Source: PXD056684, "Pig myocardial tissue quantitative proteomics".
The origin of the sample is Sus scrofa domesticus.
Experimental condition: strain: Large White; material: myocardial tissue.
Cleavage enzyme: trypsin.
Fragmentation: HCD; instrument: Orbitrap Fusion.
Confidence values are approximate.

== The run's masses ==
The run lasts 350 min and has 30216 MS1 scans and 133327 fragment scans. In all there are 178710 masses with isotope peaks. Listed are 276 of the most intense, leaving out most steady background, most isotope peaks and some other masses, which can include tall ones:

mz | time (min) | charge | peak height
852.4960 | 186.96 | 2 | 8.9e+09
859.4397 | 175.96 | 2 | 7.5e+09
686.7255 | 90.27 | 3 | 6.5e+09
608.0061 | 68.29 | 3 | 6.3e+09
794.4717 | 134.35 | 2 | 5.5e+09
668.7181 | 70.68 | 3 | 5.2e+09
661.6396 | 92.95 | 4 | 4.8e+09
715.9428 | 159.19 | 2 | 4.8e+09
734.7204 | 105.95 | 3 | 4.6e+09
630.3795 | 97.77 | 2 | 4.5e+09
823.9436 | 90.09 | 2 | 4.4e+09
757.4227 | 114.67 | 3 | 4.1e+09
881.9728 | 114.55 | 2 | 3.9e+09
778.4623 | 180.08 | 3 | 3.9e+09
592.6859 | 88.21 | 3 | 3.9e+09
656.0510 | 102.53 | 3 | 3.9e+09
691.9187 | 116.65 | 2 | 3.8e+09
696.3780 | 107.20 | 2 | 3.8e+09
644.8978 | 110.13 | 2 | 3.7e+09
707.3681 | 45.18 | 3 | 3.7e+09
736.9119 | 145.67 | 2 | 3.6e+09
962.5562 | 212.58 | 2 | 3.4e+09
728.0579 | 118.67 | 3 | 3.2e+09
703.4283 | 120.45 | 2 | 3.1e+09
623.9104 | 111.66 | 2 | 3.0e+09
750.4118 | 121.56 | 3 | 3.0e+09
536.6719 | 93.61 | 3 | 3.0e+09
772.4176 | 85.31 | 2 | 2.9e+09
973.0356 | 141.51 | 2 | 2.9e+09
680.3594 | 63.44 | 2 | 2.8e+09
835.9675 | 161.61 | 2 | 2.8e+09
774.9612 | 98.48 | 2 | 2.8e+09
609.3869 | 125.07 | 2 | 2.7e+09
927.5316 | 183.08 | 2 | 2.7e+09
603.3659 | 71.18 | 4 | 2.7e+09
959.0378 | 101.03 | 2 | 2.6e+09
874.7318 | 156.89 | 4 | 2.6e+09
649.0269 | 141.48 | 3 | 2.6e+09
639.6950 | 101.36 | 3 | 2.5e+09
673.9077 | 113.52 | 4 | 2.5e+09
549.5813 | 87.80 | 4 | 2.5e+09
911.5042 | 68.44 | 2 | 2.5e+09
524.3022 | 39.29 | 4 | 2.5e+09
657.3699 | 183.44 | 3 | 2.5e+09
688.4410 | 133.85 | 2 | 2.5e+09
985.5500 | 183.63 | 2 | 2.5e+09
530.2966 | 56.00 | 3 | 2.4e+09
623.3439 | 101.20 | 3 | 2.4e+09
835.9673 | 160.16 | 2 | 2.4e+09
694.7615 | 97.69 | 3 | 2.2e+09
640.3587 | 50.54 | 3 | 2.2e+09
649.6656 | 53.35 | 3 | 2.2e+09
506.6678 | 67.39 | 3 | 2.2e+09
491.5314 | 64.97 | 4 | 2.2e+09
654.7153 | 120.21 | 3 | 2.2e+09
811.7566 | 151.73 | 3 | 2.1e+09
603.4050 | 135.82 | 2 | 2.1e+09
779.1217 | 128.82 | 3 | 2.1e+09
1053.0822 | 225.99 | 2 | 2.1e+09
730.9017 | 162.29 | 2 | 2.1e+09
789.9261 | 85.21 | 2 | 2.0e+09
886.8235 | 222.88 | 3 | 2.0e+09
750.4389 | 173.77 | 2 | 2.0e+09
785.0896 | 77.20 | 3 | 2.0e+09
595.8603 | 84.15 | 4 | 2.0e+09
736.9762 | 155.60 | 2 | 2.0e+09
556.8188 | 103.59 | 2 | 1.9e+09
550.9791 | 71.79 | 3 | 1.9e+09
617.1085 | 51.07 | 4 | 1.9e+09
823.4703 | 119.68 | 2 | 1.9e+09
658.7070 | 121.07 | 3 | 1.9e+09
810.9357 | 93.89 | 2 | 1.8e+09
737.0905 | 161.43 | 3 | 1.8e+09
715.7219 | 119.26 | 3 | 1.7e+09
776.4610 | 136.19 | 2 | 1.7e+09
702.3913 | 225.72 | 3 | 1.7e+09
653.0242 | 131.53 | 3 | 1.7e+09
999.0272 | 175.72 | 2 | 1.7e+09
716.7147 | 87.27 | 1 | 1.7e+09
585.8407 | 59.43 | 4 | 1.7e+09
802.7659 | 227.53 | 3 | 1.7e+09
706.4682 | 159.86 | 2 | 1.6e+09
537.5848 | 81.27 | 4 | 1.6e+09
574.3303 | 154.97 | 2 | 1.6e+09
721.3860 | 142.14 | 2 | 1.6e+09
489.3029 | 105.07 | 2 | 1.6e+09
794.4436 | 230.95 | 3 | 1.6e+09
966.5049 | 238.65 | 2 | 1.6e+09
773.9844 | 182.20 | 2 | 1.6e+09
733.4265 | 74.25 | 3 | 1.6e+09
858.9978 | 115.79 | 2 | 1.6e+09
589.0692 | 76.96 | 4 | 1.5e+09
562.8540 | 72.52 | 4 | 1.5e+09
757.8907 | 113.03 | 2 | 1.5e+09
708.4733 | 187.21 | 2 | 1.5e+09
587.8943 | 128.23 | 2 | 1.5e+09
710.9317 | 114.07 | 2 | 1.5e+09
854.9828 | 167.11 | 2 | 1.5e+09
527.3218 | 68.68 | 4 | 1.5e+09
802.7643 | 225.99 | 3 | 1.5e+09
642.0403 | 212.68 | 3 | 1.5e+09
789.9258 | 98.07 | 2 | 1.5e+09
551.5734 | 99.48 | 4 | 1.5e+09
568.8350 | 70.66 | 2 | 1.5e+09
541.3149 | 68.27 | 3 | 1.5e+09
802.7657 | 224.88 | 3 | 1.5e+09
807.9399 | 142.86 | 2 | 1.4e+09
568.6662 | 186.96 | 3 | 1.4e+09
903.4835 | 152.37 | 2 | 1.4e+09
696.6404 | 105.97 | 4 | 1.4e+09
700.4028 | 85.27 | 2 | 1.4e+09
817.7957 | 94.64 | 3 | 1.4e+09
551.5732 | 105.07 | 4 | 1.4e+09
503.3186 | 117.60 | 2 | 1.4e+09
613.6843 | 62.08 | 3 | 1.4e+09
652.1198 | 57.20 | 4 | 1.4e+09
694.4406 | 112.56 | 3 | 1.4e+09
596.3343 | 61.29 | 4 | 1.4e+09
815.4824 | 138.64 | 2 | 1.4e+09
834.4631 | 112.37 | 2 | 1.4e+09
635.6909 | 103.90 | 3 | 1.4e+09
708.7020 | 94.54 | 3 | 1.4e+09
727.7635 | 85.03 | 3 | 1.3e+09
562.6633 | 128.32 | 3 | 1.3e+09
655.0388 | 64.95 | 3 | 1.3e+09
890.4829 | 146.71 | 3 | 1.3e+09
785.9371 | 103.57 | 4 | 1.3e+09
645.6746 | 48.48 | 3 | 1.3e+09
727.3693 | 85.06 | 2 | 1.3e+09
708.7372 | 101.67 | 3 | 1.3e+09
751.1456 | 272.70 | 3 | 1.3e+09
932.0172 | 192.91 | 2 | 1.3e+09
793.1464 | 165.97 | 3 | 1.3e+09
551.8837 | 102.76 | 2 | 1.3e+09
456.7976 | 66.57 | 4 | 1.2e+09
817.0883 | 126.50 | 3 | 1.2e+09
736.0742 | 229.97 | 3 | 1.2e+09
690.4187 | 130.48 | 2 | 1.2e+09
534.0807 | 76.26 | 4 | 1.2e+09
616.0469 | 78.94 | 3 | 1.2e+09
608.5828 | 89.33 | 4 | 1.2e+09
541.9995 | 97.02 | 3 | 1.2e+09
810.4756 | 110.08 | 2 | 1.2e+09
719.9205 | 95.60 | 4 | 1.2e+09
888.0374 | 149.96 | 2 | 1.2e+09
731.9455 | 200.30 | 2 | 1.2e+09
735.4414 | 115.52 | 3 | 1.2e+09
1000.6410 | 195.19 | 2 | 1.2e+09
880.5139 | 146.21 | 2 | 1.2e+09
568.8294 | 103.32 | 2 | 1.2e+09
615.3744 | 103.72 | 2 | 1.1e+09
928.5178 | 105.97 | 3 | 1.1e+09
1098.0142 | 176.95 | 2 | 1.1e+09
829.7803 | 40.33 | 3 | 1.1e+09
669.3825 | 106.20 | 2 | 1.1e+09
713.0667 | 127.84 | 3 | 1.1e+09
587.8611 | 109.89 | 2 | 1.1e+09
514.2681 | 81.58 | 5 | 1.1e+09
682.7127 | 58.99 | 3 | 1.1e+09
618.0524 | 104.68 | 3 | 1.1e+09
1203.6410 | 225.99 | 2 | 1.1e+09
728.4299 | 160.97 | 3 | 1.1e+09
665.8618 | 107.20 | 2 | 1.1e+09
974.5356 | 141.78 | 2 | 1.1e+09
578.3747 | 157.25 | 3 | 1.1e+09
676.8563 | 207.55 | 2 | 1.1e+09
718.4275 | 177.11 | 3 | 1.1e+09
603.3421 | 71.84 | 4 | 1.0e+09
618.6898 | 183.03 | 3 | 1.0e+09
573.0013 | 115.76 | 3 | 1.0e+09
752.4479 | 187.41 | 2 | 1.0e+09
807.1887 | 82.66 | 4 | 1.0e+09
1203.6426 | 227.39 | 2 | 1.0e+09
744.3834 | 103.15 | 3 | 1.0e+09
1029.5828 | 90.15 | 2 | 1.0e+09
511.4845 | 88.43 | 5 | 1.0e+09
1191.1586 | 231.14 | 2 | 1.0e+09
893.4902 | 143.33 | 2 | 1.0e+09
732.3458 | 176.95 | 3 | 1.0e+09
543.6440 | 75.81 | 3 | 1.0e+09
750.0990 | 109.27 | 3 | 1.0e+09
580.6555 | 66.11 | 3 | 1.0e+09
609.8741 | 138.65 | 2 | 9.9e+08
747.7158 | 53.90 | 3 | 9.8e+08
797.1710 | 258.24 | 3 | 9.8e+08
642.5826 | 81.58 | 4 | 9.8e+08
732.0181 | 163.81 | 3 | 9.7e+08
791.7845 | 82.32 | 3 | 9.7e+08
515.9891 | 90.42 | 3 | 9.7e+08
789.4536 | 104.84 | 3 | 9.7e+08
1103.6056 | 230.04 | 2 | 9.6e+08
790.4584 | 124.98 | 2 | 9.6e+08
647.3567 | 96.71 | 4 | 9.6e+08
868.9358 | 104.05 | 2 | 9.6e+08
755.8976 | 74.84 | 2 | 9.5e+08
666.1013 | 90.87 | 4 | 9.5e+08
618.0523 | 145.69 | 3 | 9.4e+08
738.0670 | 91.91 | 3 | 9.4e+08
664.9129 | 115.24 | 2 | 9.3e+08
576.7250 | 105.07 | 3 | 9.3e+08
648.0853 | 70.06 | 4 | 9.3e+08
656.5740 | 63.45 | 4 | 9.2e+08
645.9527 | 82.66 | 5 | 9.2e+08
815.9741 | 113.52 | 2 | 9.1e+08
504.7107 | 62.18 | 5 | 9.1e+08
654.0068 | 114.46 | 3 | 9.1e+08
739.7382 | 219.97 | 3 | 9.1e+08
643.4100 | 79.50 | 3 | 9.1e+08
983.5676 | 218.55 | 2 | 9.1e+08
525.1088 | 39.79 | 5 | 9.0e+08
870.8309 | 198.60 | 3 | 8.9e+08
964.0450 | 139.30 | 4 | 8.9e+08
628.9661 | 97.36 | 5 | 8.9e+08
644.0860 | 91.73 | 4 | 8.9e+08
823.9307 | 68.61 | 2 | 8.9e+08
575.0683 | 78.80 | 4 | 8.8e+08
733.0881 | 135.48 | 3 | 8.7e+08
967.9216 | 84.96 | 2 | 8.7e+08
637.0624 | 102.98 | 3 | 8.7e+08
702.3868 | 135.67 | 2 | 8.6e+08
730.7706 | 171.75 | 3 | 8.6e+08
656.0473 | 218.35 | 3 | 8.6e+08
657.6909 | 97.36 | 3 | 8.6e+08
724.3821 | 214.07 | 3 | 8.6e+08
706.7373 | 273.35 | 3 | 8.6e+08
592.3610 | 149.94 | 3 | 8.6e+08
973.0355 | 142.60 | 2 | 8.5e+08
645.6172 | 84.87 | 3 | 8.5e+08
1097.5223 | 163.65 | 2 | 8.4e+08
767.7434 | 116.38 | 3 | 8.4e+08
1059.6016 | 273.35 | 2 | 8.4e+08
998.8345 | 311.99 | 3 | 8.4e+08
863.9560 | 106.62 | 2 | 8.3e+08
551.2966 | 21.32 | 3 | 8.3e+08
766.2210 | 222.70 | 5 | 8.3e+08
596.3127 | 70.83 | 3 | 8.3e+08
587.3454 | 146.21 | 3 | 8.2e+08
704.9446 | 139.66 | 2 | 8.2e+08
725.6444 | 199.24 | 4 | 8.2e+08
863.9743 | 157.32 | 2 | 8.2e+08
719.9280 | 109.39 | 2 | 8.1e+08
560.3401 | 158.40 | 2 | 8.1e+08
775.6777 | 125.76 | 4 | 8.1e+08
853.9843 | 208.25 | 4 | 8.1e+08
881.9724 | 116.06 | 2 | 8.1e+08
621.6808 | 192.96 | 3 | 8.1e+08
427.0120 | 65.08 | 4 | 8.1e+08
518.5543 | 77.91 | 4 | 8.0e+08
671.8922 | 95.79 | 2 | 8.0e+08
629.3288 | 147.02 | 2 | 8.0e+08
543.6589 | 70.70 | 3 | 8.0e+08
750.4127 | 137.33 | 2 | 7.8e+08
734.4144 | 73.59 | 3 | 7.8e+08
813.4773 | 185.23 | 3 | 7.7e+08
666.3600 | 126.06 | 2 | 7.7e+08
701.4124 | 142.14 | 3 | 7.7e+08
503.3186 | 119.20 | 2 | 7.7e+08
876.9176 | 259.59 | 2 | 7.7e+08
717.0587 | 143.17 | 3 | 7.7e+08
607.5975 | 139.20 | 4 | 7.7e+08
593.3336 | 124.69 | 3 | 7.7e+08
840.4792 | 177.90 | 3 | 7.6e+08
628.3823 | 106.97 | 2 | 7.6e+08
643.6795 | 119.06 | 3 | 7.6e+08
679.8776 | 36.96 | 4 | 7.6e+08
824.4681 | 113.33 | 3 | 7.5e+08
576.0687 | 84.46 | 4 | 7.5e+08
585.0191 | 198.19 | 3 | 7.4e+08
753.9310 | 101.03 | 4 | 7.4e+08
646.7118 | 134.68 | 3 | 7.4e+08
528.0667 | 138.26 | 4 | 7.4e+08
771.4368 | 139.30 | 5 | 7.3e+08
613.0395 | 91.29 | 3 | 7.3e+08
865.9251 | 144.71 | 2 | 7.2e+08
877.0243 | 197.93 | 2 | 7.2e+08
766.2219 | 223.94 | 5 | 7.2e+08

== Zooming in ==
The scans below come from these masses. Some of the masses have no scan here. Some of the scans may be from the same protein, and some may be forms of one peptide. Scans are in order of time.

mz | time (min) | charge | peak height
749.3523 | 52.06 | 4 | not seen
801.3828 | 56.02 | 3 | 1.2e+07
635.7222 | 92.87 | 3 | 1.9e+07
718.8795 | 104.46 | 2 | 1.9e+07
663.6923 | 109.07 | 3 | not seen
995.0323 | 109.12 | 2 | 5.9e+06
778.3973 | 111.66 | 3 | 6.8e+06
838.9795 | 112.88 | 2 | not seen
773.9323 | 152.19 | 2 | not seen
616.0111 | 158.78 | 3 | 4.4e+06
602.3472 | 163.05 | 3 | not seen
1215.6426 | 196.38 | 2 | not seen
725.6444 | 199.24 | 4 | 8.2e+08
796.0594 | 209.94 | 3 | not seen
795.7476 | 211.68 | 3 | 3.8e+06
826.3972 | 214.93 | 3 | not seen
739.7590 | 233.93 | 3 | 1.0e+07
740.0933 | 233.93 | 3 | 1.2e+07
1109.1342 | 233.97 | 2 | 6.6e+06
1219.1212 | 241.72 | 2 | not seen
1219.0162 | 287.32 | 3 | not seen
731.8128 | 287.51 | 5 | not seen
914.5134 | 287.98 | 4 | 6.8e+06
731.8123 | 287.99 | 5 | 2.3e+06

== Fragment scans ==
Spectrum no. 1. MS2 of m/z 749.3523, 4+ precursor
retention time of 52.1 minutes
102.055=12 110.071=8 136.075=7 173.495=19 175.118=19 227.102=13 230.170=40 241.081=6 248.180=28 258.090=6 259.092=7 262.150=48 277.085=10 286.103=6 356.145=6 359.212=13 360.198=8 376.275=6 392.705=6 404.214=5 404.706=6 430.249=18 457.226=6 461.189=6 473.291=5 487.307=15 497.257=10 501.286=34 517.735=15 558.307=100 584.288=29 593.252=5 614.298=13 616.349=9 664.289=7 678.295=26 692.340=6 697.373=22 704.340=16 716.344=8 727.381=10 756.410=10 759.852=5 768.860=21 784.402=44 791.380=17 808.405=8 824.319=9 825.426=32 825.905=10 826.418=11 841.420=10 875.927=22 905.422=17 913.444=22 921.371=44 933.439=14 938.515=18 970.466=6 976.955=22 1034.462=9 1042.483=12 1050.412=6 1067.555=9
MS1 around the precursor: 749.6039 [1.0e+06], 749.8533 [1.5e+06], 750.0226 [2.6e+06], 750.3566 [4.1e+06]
First choice: [TMT6plex]-EAAGPEEESDTLEK[TMT6plex]EPC[Carbamidomethyl]ASEDSR
How sure: 0.99
Ions assigned: imm E (102.055), y1 (175.118), internal PE (227.102), tag ion (230.170), internal EE-H2O (241.081), internal PC[Carbamidomethyl] (258.090), internal EE (259.092), y2 (262.150), internal PEE (356.145), b1 (359.212), b2 (430.249), y8++ (461.189), a3 (473.291), internal EK[TMT6plex] (487.307), b3 (501.286), b4 (558.307), y13+++ (584.288), y5 (593.252), internal EK[TMT6plex]E (616.349), y6 (664.289), y10++ (704.340), a6 (756.410), y11-H2O++ (759.852), y11++ (768.860), b6 (784.402), y7 (824.319), y13++ (875.927), b7 (913.444), y8 (921.371), y14++ (933.439), y15++ (976.955), b8 (1042.483), y9 (1050.412)
Looks chimeric with: [TMT6plex]-M[Oxidation]EGDLNEM[Oxidation]EIQLSHANR, 3+, precursor 750.02. Ions: y3 (360.198), y4 (497.257), b4 (678.295), y6 (697.373), b5 (791.380), y7 (825.426), b6 (905.422), y8 (938.515), b7 (1034.462), y9 (1067.555)

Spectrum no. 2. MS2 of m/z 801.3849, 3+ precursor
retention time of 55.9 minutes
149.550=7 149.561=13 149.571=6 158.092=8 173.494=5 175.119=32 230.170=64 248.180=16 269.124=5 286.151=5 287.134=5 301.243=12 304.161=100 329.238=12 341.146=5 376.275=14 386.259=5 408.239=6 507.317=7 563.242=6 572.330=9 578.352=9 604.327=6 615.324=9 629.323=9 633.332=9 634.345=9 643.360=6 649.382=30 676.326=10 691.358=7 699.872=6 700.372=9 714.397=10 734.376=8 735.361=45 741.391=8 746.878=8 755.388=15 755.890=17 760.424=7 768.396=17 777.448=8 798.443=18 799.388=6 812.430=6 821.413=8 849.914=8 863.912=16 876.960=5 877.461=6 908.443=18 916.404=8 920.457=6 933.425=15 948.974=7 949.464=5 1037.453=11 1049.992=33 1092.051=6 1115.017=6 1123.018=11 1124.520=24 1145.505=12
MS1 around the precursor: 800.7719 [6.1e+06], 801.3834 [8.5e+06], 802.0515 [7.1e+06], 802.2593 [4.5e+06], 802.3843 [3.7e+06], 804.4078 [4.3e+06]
First choice: [TMT6plex]-VGWSRPGC[Carbamidomethyl]QPDQELGSDER
How sure: 0.99
Ions assigned: y1-NH3 (158.092), y1 (175.119), tag ion (230.170), y2-H2O (286.151), y2-NH3 (287.134), a1 (301.243), y2 (304.161), b1 (329.238), internal QPD (341.146), b2 (386.259), b5++ (408.239), y5 (563.242), b9++ (629.323), y6 (676.326), b11++ (735.361), b5-NH3 (798.443), b12++ (799.388), b13++ (863.912), y8-NH3 (916.404), b14++ (920.457), y8 (933.425), y18++ (1037.453), b17++ (1049.992), y10 (1145.505)

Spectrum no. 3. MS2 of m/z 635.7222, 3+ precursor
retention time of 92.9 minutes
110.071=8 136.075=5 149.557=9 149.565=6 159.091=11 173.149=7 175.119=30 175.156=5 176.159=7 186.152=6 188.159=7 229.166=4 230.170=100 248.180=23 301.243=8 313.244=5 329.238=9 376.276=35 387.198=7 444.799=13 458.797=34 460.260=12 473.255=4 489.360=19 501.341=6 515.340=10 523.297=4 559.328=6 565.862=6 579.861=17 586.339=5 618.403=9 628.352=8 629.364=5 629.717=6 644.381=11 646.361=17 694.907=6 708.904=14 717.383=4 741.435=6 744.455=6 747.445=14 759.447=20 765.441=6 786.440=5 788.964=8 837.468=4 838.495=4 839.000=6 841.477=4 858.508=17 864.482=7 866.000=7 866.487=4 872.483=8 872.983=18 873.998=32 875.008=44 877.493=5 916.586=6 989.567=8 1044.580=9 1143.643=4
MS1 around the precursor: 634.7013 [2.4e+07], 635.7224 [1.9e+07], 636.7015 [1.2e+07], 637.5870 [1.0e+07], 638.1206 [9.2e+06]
First choice: [TMT6plex]-VK[TMT6plex]TEIEEELK[TMT6plex]
How sure: 0.99
Ions assigned: tag ion (230.170), a1 (301.243), b1 (329.238), y1 (376.276), b4++ (458.797), y2 (489.360), b5++ (515.340), b6++ (579.861), y3 (618.403), precursor-H2O+++ (629.717), b7++ (644.381), b8++ (708.904), y4 (747.445), b9++ (765.441), y9++ (788.964), b4 (916.586), y6 (989.567)
Looks chimeric with: [TMT6plex]-TEVSLVWNK[TMT6plex]PDR, 3+, precursor 634.70. Ions: y1 (175.119), y3 (387.198), b2 (460.260), b3 (559.328), b4 (646.361), y4 (744.455), b5 (759.447), b6 (858.508), y6 (1044.580), y7 (1143.643)

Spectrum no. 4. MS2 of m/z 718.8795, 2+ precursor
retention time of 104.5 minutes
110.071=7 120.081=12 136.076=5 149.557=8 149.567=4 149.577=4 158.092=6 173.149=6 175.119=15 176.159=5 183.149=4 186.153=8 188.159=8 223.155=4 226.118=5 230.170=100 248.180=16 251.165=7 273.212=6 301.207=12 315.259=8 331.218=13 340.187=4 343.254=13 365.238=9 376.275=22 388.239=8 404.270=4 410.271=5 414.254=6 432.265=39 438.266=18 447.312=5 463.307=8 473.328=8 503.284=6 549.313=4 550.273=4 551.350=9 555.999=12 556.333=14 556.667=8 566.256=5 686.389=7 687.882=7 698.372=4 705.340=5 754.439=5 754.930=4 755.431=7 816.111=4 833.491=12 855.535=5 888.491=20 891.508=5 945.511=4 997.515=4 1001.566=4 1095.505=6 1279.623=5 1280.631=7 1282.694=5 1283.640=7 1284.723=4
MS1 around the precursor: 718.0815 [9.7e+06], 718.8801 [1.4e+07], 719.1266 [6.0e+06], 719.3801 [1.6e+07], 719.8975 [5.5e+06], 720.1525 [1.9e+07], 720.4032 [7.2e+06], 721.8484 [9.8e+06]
First choice: [TMT6plex]-LC[Carbamidomethyl]LAAEGFGNR
How sure: 0.90
Ions assigned: imm F (120.081), y1-NH3 (158.092), y1 (175.119), tag ion (230.170), a1 (315.259), b1 (343.254), b2 (503.284), y5 (550.273)

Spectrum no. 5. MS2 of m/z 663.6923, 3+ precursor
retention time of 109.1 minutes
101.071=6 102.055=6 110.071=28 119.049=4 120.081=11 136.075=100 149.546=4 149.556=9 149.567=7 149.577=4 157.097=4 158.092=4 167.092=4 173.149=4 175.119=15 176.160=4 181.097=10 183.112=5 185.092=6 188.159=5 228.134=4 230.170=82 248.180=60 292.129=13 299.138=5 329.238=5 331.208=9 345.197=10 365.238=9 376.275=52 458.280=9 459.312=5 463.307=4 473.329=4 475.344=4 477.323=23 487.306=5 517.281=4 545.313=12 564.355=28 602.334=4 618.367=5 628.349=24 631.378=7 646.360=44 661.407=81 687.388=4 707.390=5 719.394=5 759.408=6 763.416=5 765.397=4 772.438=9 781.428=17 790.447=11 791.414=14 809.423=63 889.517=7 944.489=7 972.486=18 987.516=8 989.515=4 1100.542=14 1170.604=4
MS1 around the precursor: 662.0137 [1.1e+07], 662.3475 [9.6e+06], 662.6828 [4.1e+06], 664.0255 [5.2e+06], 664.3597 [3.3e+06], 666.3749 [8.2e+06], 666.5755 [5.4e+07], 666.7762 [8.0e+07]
First choice: [TMT6plex]-DLSTYYQVEPSTK[TMT6plex]
How sure: 0.99
Ions assigned: imm Q (101.071), imm E (102.055), imm Y (136.075), internal PS-CO (157.097), internal PS (185.092), internal QV (228.134), tag ion (230.170), internal YQ (292.129), y4++ (331.208), b1 (345.197), y1 (376.275), b2 (458.280), y2-H2O (459.312), y2 (477.323), b3 (545.313), y3 (564.355), a4 (618.367), b4-H2O (628.349), b4 (646.360), y4 (661.407), y5-H2O (772.438), a5 (781.428), y5 (790.447), b5-H2O (791.414), b5 (809.423), y6 (889.517), a6 (944.489), b6 (972.486), b7 (1100.542)

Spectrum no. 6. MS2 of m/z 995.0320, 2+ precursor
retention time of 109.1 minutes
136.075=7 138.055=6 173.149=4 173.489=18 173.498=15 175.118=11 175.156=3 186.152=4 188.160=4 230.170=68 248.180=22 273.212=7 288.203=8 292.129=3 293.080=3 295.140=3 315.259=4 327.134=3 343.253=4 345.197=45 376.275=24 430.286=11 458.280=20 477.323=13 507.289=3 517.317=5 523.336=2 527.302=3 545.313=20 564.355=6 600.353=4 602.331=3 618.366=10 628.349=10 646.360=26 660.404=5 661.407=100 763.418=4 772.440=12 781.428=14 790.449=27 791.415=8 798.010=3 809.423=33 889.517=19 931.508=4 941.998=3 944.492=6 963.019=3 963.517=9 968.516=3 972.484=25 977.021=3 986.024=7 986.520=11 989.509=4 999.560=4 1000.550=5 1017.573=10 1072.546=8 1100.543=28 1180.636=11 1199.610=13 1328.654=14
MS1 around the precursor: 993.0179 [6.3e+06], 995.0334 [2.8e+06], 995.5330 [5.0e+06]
The same neutral mass as scan 5, at another charge and at about the same time. Recurring here: that scan's b6, b7, y1, y2, y3, y4, y5 and y6.
First choice: [TMT6plex]-DLSTYYQVEPSTK[TMT6plex]
How sure: 0.99
Ions assigned: imm Y (136.075), tag ion (230.170), internal YQ (292.129), internal YY (327.134), b1 (345.197), y1 (376.275), a2 (430.286), b2 (458.280), y2 (477.323), a3 (517.317), b3-H2O (527.302), b3 (545.313), y3 (564.355), a4 (618.366), b4-H2O (628.349), b4 (646.360), y4 (661.407), y5-H2O (772.440), a5 (781.428), y5 (790.449), b5-H2O (791.415), b5 (809.423), y6 (889.517), a6 (944.492), b6 (972.484), precursor-H2O++ (986.024), precursor-NH3++ (986.520), y7-H2O (999.560), y7-NH3 (1000.550), y7 (1017.573), a7 (1072.546), b7 (1100.543), y8 (1180.636), b8 (1199.610), b9 (1328.654)

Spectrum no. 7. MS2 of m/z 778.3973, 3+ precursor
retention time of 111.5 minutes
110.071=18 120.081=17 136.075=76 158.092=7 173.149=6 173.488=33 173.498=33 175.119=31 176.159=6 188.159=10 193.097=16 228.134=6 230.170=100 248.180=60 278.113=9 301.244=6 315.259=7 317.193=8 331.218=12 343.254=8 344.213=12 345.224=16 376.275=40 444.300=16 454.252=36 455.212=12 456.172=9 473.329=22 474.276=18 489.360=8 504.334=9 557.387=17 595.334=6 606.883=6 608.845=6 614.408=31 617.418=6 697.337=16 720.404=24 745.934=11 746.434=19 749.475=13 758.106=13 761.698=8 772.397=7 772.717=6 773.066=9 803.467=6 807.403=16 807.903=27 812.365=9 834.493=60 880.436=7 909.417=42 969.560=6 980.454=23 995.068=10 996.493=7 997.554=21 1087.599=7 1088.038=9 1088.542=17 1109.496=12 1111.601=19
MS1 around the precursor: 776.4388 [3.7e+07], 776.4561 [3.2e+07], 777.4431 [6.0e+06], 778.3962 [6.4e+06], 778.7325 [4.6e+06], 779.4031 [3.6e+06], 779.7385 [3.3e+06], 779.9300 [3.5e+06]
First choice: [TMT6plex]-TLLGYGYNLEAPDQDHAAR
How sure: 0.99
Ions assigned: imm H (110.071), imm Y (136.075), y1-NH3 (158.092), y1 (175.119), internal NL (228.134), tag ion (230.170), internal YN (278.113), y3 (317.193), b1 (331.218), b2 (444.300), y4 (454.252), y8++ (455.212), internal PDQD (456.172), b3 (557.387), b4 (614.408), y6 (697.337), precursor-H2O+++ (772.397), precursor-NH3+++ (772.717), y7 (812.365), b6 (834.493), y8 (909.417), a7 (969.560), y9 (980.454), b7 (997.554), y10 (1109.496), b8 (1111.601)

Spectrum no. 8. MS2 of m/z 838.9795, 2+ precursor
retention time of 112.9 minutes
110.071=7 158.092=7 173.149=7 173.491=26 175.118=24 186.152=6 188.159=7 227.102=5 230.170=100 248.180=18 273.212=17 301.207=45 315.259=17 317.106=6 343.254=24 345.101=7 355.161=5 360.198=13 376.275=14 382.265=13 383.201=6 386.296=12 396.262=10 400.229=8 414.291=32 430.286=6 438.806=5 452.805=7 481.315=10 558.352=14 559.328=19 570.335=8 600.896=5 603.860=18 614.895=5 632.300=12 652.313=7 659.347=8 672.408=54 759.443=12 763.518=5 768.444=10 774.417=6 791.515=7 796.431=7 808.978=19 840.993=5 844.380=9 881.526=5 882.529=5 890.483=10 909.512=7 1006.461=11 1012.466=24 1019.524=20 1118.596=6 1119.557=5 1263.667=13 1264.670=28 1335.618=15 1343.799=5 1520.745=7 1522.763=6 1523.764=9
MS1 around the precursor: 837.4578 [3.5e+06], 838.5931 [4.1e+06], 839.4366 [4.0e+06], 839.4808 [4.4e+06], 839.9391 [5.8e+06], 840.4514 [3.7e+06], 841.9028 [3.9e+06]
First choice: [TMT6plex]-ALPAGELPEVAPGAR
How sure: 0.99
Ions assigned: y1-NH3 (158.092), y1 (175.118), tag ion (230.170), a1 (273.212), b1 (301.207), internal PAGE (355.161), y4-NH3 (383.201), a2 (386.296), y4 (400.229), b2 (414.291), y6 (570.335), b6 (768.444), y8 (796.431), b7 (881.526), y9 (909.512), y13 (1263.667)
Looks chimeric with: [TMT6plex]-ISEISMEVAEQGR, 2+, precursor 839.44. Ions: y3 (360.198), b2 (430.286), b3 (559.328), y6 (659.347), b4 (672.408), b5 (759.443), b6 (890.483), y9 (1006.461), b7 (1019.524), b8 (1118.596), y12 (1335.618)

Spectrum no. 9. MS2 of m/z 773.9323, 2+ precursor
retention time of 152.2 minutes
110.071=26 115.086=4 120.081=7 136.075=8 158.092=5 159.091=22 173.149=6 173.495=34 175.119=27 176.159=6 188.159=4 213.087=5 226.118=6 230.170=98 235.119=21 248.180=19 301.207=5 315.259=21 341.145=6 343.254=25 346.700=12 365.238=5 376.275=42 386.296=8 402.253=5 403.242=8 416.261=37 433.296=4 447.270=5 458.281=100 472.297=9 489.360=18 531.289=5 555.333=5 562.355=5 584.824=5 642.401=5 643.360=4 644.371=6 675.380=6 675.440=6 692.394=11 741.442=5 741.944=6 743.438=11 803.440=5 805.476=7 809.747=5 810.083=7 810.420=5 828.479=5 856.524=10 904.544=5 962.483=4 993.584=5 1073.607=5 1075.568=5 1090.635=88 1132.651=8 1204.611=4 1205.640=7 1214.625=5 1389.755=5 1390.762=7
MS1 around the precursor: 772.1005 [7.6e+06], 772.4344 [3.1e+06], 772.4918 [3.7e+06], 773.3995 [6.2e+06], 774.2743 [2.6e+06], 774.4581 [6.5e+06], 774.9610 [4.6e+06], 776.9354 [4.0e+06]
First choice: [TMT6plex]-IELGWQYGPVR
How sure: 0.99
Ions assigned: imm Y (136.075), y1-NH3 (158.092), imm W (159.091), y1 (175.119), tag ion (230.170), a1 (315.259), b1 (343.254), b2 (472.297), b4 (642.401), b5 (828.479), y8 (962.483), y9 (1075.568), y10 (1204.611)
Looks chimeric with: [TMT6plex]-LDPHLVLDQLR, 2+, precursor 774.46. Ions: y3 (416.261), b2 (458.281), y4 (531.289), b3 (555.333), y5 (644.371), b4 (692.394), y6 (743.438), b5 (805.476), y7 (856.524), b6 (904.544), y8 (993.584), y9 (1090.635), b8 (1132.651)

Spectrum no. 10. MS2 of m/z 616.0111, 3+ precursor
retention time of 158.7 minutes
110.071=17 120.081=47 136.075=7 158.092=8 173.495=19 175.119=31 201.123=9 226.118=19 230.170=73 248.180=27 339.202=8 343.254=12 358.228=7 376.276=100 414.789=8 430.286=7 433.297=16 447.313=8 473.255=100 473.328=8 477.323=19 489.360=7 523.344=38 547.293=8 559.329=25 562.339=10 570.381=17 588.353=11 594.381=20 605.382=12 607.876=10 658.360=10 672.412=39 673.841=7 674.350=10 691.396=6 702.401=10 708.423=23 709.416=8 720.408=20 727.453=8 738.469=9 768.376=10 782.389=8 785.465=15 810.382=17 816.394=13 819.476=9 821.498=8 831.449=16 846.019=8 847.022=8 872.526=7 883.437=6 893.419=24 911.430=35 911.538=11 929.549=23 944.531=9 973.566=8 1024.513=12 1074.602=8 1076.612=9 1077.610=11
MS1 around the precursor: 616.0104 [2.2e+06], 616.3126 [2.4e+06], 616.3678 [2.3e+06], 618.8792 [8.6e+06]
First choice: no peptide assigned
Several fragments fit a peptide of similar m/z: [TMT6plex]-TVELLSGVVDQTK[TMT6plex], 3+, precursor 616.37. Ions: y1 (376.276), b2 (430.286), y2 (477.323), b3 (559.329), y3 (605.382), b4 (672.412), y4 (720.408), y5 (819.476), b6 (872.526), b7 (929.549)

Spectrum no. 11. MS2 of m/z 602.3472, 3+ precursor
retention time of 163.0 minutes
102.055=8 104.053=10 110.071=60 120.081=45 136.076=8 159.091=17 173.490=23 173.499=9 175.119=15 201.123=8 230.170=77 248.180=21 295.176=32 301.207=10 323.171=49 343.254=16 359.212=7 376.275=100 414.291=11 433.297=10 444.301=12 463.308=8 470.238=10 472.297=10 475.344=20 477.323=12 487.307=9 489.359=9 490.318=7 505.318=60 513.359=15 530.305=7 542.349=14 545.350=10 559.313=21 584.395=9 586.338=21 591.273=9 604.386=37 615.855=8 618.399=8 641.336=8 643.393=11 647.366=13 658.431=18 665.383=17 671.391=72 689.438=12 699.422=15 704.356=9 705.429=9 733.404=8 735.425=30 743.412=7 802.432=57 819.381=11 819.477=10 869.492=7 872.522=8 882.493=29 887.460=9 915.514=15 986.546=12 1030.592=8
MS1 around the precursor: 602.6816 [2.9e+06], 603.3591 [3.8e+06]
First choice: [TMT6plex]-ALQEMLANTVEK[TMT6plex]
How sure: 0.99
Ions assigned: imm E (102.055), imm M (104.053), tag ion (230.170), b1 (301.207), y1 (376.275), b2 (414.291), y2-H2O (487.307), y2 (505.318), b3 (542.349), y8-NH3++ (559.313), y3 (604.386), a4 (643.393), b4 (671.391), y4 (705.429), b5 (802.432), y5 (819.477), b6 (915.514), b7 (986.546)

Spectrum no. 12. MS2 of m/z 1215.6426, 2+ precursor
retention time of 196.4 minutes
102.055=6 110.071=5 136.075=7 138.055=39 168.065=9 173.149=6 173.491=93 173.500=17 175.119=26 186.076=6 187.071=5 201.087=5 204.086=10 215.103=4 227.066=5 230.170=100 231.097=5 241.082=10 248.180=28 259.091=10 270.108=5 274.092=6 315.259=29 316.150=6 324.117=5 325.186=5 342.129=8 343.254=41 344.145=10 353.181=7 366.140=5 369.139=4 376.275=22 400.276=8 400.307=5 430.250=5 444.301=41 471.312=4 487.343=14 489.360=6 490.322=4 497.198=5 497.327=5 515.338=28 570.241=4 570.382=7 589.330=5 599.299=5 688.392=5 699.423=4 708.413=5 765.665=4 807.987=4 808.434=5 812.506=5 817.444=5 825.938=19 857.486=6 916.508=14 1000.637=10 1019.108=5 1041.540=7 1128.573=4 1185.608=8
First choice: [TMT6plex]-ITAPSLTEAMGPDVEVTAIER selected as M+1
How sure: 0.99
Ions assigned: imm E (102.055), y1 (175.119), tag ion (230.170), internal GPD (270.108), a1 (315.259), b1 (343.254), internal DVE (344.145), b2 (444.301), a3 (487.343), b3-H2O (497.327), b3 (515.338), y5 (589.330), internal PSLTEA (599.299), y6 (688.392), b5 (699.423), b6 (812.506), y7 (817.444), y8 (916.508), y11 (1185.608)

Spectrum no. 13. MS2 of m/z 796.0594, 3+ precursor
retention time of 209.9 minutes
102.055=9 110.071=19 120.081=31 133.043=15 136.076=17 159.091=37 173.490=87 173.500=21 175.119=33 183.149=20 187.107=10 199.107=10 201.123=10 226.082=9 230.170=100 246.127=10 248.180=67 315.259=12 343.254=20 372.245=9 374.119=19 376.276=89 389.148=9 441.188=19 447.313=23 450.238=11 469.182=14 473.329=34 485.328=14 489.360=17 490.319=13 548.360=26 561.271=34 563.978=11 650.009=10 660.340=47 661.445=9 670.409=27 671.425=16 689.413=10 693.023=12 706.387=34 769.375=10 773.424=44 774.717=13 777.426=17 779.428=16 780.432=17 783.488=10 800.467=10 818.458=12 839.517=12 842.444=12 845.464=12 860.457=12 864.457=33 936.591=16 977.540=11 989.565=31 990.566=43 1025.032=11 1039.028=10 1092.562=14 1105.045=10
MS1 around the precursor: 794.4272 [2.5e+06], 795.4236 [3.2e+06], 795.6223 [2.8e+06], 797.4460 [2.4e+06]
First choice: [TMT6plex]-TDDVISC[Carbamidomethyl]C[Carbamidomethyl]LDLSAPSISFR selected as M+1
How sure: 0.99
Ions assigned: imm F (120.081), imm C(cam) (133.043), y1 (175.119), tag ion (230.170), internal C[Carbamidomethyl]LD (389.148), b3 (561.271), b4 (660.340), y6 (706.387), b5 (773.424), y7 (777.426), b6-H2O (842.444), b6 (860.457), y8 (864.457), y9 (977.540), y10 (1092.562)

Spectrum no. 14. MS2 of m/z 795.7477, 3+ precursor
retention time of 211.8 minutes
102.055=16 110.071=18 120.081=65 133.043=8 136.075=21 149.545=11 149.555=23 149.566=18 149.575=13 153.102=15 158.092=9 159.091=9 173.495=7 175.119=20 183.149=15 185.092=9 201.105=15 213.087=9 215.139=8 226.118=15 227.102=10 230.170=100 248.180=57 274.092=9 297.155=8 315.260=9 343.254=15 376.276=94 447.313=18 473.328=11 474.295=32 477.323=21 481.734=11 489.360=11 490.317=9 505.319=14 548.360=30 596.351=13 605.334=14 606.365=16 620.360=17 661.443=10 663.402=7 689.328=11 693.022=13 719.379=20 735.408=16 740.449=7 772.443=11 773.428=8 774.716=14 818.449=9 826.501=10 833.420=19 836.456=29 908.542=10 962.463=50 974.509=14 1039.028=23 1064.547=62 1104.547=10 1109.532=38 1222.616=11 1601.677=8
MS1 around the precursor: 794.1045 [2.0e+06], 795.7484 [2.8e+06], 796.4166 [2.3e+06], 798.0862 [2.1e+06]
First choice: [TMT6plex]-LMMNNEFIVPMTEETK[TMT6plex]
How sure: 0.99
Ions assigned: imm E (102.055), imm F (120.081), tag ion (230.170), a1 (315.260), b1 (343.254), y1 (376.276), b2 (474.295), y2 (477.323), b3 (605.334), y3 (606.365), b4 (719.379), y4 (735.408), y5-H2O (818.449), b5 (833.420), y5 (836.456), b6 (962.463), y7 (1064.547), b7 (1109.532), b8 (1222.616)

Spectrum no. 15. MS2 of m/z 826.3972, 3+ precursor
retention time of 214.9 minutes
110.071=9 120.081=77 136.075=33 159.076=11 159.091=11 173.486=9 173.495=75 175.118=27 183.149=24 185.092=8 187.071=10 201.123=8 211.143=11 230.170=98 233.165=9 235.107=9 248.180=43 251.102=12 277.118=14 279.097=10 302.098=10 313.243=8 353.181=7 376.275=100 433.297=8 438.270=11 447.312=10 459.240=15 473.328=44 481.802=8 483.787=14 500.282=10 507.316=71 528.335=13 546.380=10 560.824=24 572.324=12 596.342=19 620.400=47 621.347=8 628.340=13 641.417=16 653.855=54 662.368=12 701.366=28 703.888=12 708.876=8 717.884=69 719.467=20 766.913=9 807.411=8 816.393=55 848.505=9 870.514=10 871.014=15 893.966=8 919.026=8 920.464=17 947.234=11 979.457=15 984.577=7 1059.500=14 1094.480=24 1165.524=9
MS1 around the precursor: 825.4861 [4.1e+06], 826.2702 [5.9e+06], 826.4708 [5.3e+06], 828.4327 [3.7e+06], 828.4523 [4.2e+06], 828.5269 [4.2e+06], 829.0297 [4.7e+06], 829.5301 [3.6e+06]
First choice: [TMT6plex]-NDLEDYDADSDFEVLMK[TMT6plex]
How sure: 0.99
Ions assigned: imm F (120.081), imm Y (136.075), tag ion (230.170), internal DAD (302.098), y1 (376.275), b2 (459.240), y2 (507.316), b3 (572.324), y3 (620.400), b4 (701.366), y4 (719.467), b5 (816.393), y5 (848.505), b6 (979.457), b7 (1094.480), b8 (1165.524)

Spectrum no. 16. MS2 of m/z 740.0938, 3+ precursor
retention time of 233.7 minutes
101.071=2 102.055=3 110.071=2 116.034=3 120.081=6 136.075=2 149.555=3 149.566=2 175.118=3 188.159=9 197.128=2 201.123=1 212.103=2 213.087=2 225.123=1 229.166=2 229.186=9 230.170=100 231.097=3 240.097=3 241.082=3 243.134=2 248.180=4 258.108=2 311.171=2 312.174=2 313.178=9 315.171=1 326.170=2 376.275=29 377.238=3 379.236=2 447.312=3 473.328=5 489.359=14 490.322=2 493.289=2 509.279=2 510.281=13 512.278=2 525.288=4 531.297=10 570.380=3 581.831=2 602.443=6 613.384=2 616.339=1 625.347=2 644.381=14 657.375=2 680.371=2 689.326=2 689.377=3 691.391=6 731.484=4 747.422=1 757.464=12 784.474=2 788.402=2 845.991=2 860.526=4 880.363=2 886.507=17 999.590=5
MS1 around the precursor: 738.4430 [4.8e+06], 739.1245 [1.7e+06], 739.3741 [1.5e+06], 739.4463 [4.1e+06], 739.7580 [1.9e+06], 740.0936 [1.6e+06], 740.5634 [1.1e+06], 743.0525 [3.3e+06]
First choice: [TMT6plex]-SVDILELTEQEELLK[TMT6plex] selected as M+1
How sure: 0.99
Ions assigned: imm Q (101.071), imm E (102.055), tag ion (230.170), y1 (376.275), y2 (489.359), b3 (531.297), y3 (602.443), b4 (644.381), y9-H2O++ (657.375), y4 (731.484), b5 (757.464), y5 (860.526), b6 (886.507), b7 (999.590)

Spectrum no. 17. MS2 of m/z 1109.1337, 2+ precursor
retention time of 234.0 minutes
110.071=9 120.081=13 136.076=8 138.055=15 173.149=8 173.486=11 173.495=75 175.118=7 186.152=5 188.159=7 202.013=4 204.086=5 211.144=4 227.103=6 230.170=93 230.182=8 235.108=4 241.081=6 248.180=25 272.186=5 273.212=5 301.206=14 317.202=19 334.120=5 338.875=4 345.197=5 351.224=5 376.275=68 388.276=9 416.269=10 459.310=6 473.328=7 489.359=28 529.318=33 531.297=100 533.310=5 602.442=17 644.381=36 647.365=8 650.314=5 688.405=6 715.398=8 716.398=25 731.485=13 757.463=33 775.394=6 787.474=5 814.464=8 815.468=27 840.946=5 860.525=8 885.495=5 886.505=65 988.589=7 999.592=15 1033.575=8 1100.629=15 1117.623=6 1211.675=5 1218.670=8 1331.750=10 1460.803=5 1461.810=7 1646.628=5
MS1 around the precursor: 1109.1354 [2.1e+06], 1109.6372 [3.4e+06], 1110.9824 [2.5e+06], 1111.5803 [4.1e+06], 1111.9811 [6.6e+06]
First choice: [TMT6plex]-SVDILELTEQEELLK[TMT6plex]
How sure: 0.99
Ions assigned: tag ion (230.170), b1 (317.202), y1 (376.275), a2 (388.276), b2 (416.269), y2 (489.359), b3 (531.297), y3 (602.442), b4 (644.381), y4 (731.485), b5 (757.463), y5 (860.525), b6 (886.505), y6 (988.589), b7 (999.592), b8 (1100.629), y7 (1117.623), b9-H2O (1211.675), y8 (1218.670), y9 (1331.750), y10 (1460.803), y10 M+1 (1461.810)

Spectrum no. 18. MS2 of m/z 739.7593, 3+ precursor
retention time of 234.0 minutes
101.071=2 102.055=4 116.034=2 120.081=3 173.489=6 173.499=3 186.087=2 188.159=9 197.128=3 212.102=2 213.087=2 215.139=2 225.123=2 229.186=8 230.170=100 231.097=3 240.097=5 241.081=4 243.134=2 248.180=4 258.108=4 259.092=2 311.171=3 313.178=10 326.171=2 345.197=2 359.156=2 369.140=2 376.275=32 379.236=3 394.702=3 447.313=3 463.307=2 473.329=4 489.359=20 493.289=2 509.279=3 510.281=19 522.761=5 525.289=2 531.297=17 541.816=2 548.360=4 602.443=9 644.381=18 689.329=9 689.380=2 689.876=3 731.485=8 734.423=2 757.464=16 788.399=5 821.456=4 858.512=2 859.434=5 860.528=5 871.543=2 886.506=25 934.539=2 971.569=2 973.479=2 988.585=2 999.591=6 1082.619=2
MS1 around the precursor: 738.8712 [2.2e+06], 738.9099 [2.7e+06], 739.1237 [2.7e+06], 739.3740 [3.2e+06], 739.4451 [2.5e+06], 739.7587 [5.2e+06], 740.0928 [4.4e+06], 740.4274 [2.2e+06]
Same neutral mass as scan 17, at another charge and at about the same time. The peaks in common include that scan's b6, b7, y1, y2, y3, y4, y5 and y6.
First choice: [TMT6plex]-SVDILELTEQEELLK[TMT6plex]
How sure: 0.99
Ions assigned: imm Q (101.071), imm E (102.055), tag ion (230.170), internal TEQ (359.156), y1 (376.275), y2 (489.359), b3 (531.297), y3 (602.443), b4 (644.381), y4 (731.485), b5 (757.464), a6 (858.512), y5 (860.528), b6 (886.506), y6 (988.585), b7 (999.591), b8-H2O (1082.619)
Looks chimeric with: [TMT6plex]-AEGSDVANAVLDGADC[Carbamidomethyl]IMLSGETAK[TMT6plex], 4+, precursor 738.87. Ions: y2 (447.313), y3 (548.360), b5 (689.329), y5 (734.423), b6 (788.399), y6 (821.456), b7 (859.434), y7 (934.539), b8 (973.479)

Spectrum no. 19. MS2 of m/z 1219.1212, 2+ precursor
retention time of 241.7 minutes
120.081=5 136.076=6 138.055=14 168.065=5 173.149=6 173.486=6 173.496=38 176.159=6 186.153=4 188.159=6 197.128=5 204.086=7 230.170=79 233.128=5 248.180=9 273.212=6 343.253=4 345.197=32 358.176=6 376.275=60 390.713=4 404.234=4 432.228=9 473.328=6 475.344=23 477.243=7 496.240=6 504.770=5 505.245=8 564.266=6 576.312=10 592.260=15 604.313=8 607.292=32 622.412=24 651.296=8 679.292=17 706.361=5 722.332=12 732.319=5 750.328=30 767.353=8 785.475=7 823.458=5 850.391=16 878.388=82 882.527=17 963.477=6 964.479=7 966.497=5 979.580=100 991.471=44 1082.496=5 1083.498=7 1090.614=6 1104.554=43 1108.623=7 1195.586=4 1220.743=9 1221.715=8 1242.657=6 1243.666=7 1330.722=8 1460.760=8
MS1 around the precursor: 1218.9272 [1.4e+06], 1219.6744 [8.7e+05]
First choice: [TMT6plex]-DFDVGDGFIPVC[Carbamidomethyl]SLGVAQVGR
How sure: 0.90
Ions assigned: imm F (120.081), tag ion (230.170), b1 (345.197), b3 (607.292), b4 (706.361), y19-H2O++ (964.479), b8 (1082.496), b8 M+1 (1083.498), b9 (1195.586), y12 (1242.657), y12 M+1 (1243.666)
Looks chimeric with: [TMT6plex]-DSC[Carbamidomethyl]SAQILILEPPYFVK[TMT6plex], 2+, precursor 1219.67. Ions: y1 (376.275), b2 (432.228), y2 (475.344), b3 (592.260), y3 (622.412), b4 (679.292), b5 (750.328), y4 (785.475), b6 (878.388), y5 (882.527), y6 (979.580), b7 (991.471), b8 (1104.554), y7 (1108.623), y8 (1221.715), b10 (1330.722)

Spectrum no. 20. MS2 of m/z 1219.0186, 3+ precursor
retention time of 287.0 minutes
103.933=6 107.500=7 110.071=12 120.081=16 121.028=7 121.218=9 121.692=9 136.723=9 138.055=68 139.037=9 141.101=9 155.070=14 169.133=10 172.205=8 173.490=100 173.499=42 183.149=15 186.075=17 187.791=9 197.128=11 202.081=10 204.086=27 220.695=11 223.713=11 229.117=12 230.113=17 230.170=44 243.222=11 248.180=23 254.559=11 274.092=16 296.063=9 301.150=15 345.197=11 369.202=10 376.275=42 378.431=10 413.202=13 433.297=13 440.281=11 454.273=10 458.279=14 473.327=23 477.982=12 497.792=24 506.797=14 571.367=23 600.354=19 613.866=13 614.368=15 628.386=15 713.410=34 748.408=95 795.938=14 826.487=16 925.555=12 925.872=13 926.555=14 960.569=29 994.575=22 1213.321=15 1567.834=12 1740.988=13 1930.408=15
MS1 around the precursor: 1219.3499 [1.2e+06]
First choice: [TMT6plex]-DLLGPTVSLTQAAFTPIPVDTSQIVLPPHLER
How sure: 0.90
Ions assigned: imm H (110.071), imm F (120.081), tag ion (230.170), internal TQA (301.150), b1 (345.197), internal PVDT (413.202), b2 (458.279), b3 (571.367), b4 (628.386), y6 (748.408), b6 (826.487), b7 (925.555), y8 (960.569), b8-H2O (994.575), precursor-NH3+++ (1213.321), b31++ (1740.988)

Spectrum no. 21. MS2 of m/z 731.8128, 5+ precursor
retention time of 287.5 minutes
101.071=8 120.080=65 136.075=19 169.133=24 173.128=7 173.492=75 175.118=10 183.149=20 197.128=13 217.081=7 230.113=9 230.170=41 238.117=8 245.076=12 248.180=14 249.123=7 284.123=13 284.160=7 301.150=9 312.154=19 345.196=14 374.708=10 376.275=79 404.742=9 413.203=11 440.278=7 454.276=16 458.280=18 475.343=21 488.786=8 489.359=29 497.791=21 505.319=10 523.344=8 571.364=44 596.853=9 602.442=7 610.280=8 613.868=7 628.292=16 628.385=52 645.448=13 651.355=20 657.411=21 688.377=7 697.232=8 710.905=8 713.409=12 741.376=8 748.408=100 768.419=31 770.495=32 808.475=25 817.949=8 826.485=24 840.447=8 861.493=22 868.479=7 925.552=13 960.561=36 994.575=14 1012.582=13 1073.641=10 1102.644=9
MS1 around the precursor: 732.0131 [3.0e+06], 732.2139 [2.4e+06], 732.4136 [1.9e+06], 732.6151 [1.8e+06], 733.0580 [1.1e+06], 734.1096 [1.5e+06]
Same neutral mass as scan 20, at another charge. Shared peaks include scan 20's b1, b2, b3, b4, b6, b7, y6 and y8.
First choice: [TMT6plex]-DLLGPTVSLTQAAFTPIPVDTSQIVLPPHLER
How sure: 0.90
Ions assigned: imm Q (101.071), imm F (120.080), internal PV-CO (169.133), y1 (175.118), internal PV (197.128), internal DT (217.081), internal TQ (230.113), tag ion (230.170), internal FT (249.123), internal TQA (301.150), internal PVD (312.154), b1 (345.196), y6++ (374.708), internal PVDT (413.203), b2 (458.280), b3 (571.364), internal PVDTSQ (628.292), b4 (628.385), y5 (651.355), y6 (748.408), b6-H2O (808.475), b6 (826.485), y7 (861.493), b7 (925.552), y8 (960.561), b8-H2O (994.575), b8 (1012.582), y9 (1073.641)

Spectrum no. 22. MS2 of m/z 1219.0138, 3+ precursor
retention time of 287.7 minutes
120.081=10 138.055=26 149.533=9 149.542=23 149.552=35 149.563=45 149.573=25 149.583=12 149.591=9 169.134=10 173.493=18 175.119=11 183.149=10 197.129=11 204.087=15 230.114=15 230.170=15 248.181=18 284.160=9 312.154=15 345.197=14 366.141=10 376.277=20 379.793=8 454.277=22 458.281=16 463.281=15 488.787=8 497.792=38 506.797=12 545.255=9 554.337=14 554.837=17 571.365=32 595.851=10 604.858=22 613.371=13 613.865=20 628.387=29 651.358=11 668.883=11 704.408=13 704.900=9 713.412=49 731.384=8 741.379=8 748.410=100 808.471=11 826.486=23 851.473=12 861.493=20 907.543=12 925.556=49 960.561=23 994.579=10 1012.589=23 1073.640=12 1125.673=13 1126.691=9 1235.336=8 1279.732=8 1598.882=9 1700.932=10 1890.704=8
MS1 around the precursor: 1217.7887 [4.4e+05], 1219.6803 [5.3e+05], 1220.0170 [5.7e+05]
The same neutral mass as scan 21, in a different charge state and at about the same time. Recurring here: scan 21's b7, b8, y1, y5, y6, y7, y8 and y9.
First choice: [TMT6plex]-DLLGPTVSLTQAAFTPIPVDTSQIVLPPHLER
How sure: 0.90
Ions assigned: imm F (120.081), y1 (175.119), tag ion (230.170), internal PVD (312.154), b1 (345.197), b2 (458.281), b3 (571.365), b4 (628.387), y5 (651.358), y6-NH3 (731.384), y6 (748.410), b6-H2O (808.471), b6 (826.486), y7 (861.493), b7-H2O (907.543), b7 (925.556), y8 (960.561), b8-H2O (994.579), b8 (1012.589), y9 (1073.640), b9 (1125.673), y15 (1700.932)

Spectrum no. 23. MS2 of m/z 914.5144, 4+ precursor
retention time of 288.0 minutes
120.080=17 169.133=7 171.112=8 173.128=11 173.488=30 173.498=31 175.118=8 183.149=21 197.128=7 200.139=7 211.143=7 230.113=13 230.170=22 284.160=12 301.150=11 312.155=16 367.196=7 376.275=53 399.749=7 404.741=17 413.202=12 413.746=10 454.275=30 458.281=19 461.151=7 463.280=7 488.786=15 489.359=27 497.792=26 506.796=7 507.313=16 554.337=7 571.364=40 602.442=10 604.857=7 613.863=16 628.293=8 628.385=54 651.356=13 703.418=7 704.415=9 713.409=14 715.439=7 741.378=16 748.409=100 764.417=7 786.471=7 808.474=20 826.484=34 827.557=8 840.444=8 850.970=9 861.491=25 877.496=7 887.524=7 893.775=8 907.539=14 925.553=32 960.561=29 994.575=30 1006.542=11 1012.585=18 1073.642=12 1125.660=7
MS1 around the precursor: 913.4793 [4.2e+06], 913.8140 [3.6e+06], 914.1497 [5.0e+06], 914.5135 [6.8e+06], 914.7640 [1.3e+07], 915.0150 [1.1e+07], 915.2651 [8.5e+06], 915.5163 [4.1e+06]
The same neutral mass as scan 21, at another charge and at about the same time. Recurring here: that scan's b7, b8, y1, y5, y6, y7, y8 and y9.
First choice: [TMT6plex]-DLLGPTVSLTQAAFTPIPVDTSQIVLPPHLER
How sure: 0.90
Ions assigned: imm F (120.080), internal PV-CO (169.133), internal LG (171.112), y1 (175.118), internal PI-CO (183.149), internal PV (197.128), internal PI (211.143), internal TQ (230.113), tag ion (230.170), internal TQA (301.150), internal PVD (312.155), internal PVDT (413.202), b2 (458.281), b3 (571.364), internal PVDTSQ (628.293), b4 (628.385), y5 (651.356), y6 (748.409), b6-H2O (808.474), b6 (826.484), y15++ (850.970), y7 (861.491), b7-H2O (907.539), b7 (925.553), y8 (960.561), b8-H2O (994.575), b8 (1012.585), y9 (1073.642), b9 (1125.660)

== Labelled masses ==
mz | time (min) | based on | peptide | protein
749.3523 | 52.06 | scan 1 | [TMT6plex]-EAAGPEEESDTLEK[TMT6plex]EPC[Carbamidomethyl]ASEDSR | Ryanodine receptor 2 (A0A4X1UPM2)
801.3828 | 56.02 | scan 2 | [TMT6plex]-VGWSRPGC[Carbamidomethyl]QPDQELGSDER | Ryanodine receptor 2 (A0A4X1UPM2)
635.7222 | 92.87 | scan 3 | [TMT6plex]-VK[TMT6plex]TEIEEELK[TMT6plex] | Bcl-2 Bcl-2 homology region 1-3 domain-containing protein (A0A8D0NLX7)
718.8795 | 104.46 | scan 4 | [TMT6plex]-LC[Carbamidomethyl]LAAEGFGNR | Ryanodine receptor 2 (A0A4X1UPM2)
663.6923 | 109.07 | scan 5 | [TMT6plex]-DLSTYYQVEPSTK[TMT6plex] | Ryanodine receptor 2 (A0A4X1UPM2)
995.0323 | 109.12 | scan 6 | [TMT6plex]-DLSTYYQVEPSTK[TMT6plex] | Ryanodine receptor 2 (A0A4X1UPM2)
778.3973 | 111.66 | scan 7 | [TMT6plex]-TLLGYGYNLEAPDQDHAAR | Ryanodine receptor 2 (A0A4X1UPM2)
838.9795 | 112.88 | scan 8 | [TMT6plex]-ALPAGELPEVAPGAR | Bcl-2 Bcl-2 homology region 1-3 domain-containing protein (A0A8D0NLX7)
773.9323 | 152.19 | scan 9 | [TMT6plex]-IELGWQYGPVR | Ryanodine receptor 2 (A0A4X1UPM2)
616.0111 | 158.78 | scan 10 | unlabelled | -
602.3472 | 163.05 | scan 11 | [TMT6plex]-ALQEMLANTVEK[TMT6plex] | Ryanodine receptor 2 (A0A4X1UPM2)
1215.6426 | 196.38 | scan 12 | [TMT6plex]-ITAPSLTEAMGPDVEVTAIER selected as M+1 | Bcl-2 Bcl-2 homology region 1-3 domain-containing protein (A0A8D0NLX7)
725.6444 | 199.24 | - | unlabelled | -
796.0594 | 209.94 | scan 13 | [TMT6plex]-TDDVISC[Carbamidomethyl]C[Carbamidomethyl]LDLSAPSISFR selected as M+1 | Ryanodine receptor 2 (A0A4X1UPM2)
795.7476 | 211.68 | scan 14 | [TMT6plex]-LMMNNEFIVPMTEETK[TMT6plex] | Ryanodine receptor 2 (A0A4X1UPM2)
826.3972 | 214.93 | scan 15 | [TMT6plex]-NDLEDYDADSDFEVLMK[TMT6plex] | Ryanodine receptor 2 (A0A4X1UPM2)
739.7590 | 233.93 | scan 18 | [TMT6plex]-SVDILELTEQEELLK[TMT6plex] | Ryanodine receptor 2 (A0A4X1UPM2)
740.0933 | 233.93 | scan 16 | [TMT6plex]-SVDILELTEQEELLK[TMT6plex] selected as M+1 | Ryanodine receptor 2 (A0A4X1UPM2)
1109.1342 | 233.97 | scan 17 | [TMT6plex]-SVDILELTEQEELLK[TMT6plex] | Ryanodine receptor 2 (A0A4X1UPM2)
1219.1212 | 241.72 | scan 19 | [TMT6plex]-DFDVGDGFIPVC[Carbamidomethyl]SLGVAQVGR | Ryanodine receptor 2 (A0A4X1UPM2)
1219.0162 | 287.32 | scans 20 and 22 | [TMT6plex]-DLLGPTVSLTQAAFTPIPVDTSQIVLPPHLER | Ryanodine receptor 2 (A0A4X1UPM2)
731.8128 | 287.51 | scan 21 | [TMT6plex]-DLLGPTVSLTQAAFTPIPVDTSQIVLPPHLER | Ryanodine receptor 2 (A0A4X1UPM2)
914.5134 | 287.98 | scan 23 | [TMT6plex]-DLLGPTVSLTQAAFTPIPVDTSQIVLPPHLER | Ryanodine receptor 2 (A0A4X1UPM2)
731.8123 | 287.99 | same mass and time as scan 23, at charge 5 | [TMT6plex]-DLLGPTVSLTQAAFTPIPVDTSQIVLPPHLER | Ryanodine receptor 2 (A0A4X1UPM2)

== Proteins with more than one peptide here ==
- Scans 1, 2, 4, 5, 6, 7, 9, 11, 13, 14, 15, 16, 17, 18, 19, 20, 21, 22 and 23: 13 peptides of Ryanodine receptor 2 (A0A4X1UPM2). These scans cover residues 35-45, 77-88, 751-769, 849-880, 898-908, 1056-1074, 1115-1133, 1194-1214, 1332-1348, 1526-1538, 1638-1652, 1719-1734 and 1853-1875 of its 4967 residues.
- Scans 3, 8 and 12: 3 peptides of Bcl-2 Bcl-2 homology region 1-3 domain-containing protein (A0A8D0NLX7). These scans cover residues 58-67, 347-361 and 368-388 of its 484 residues.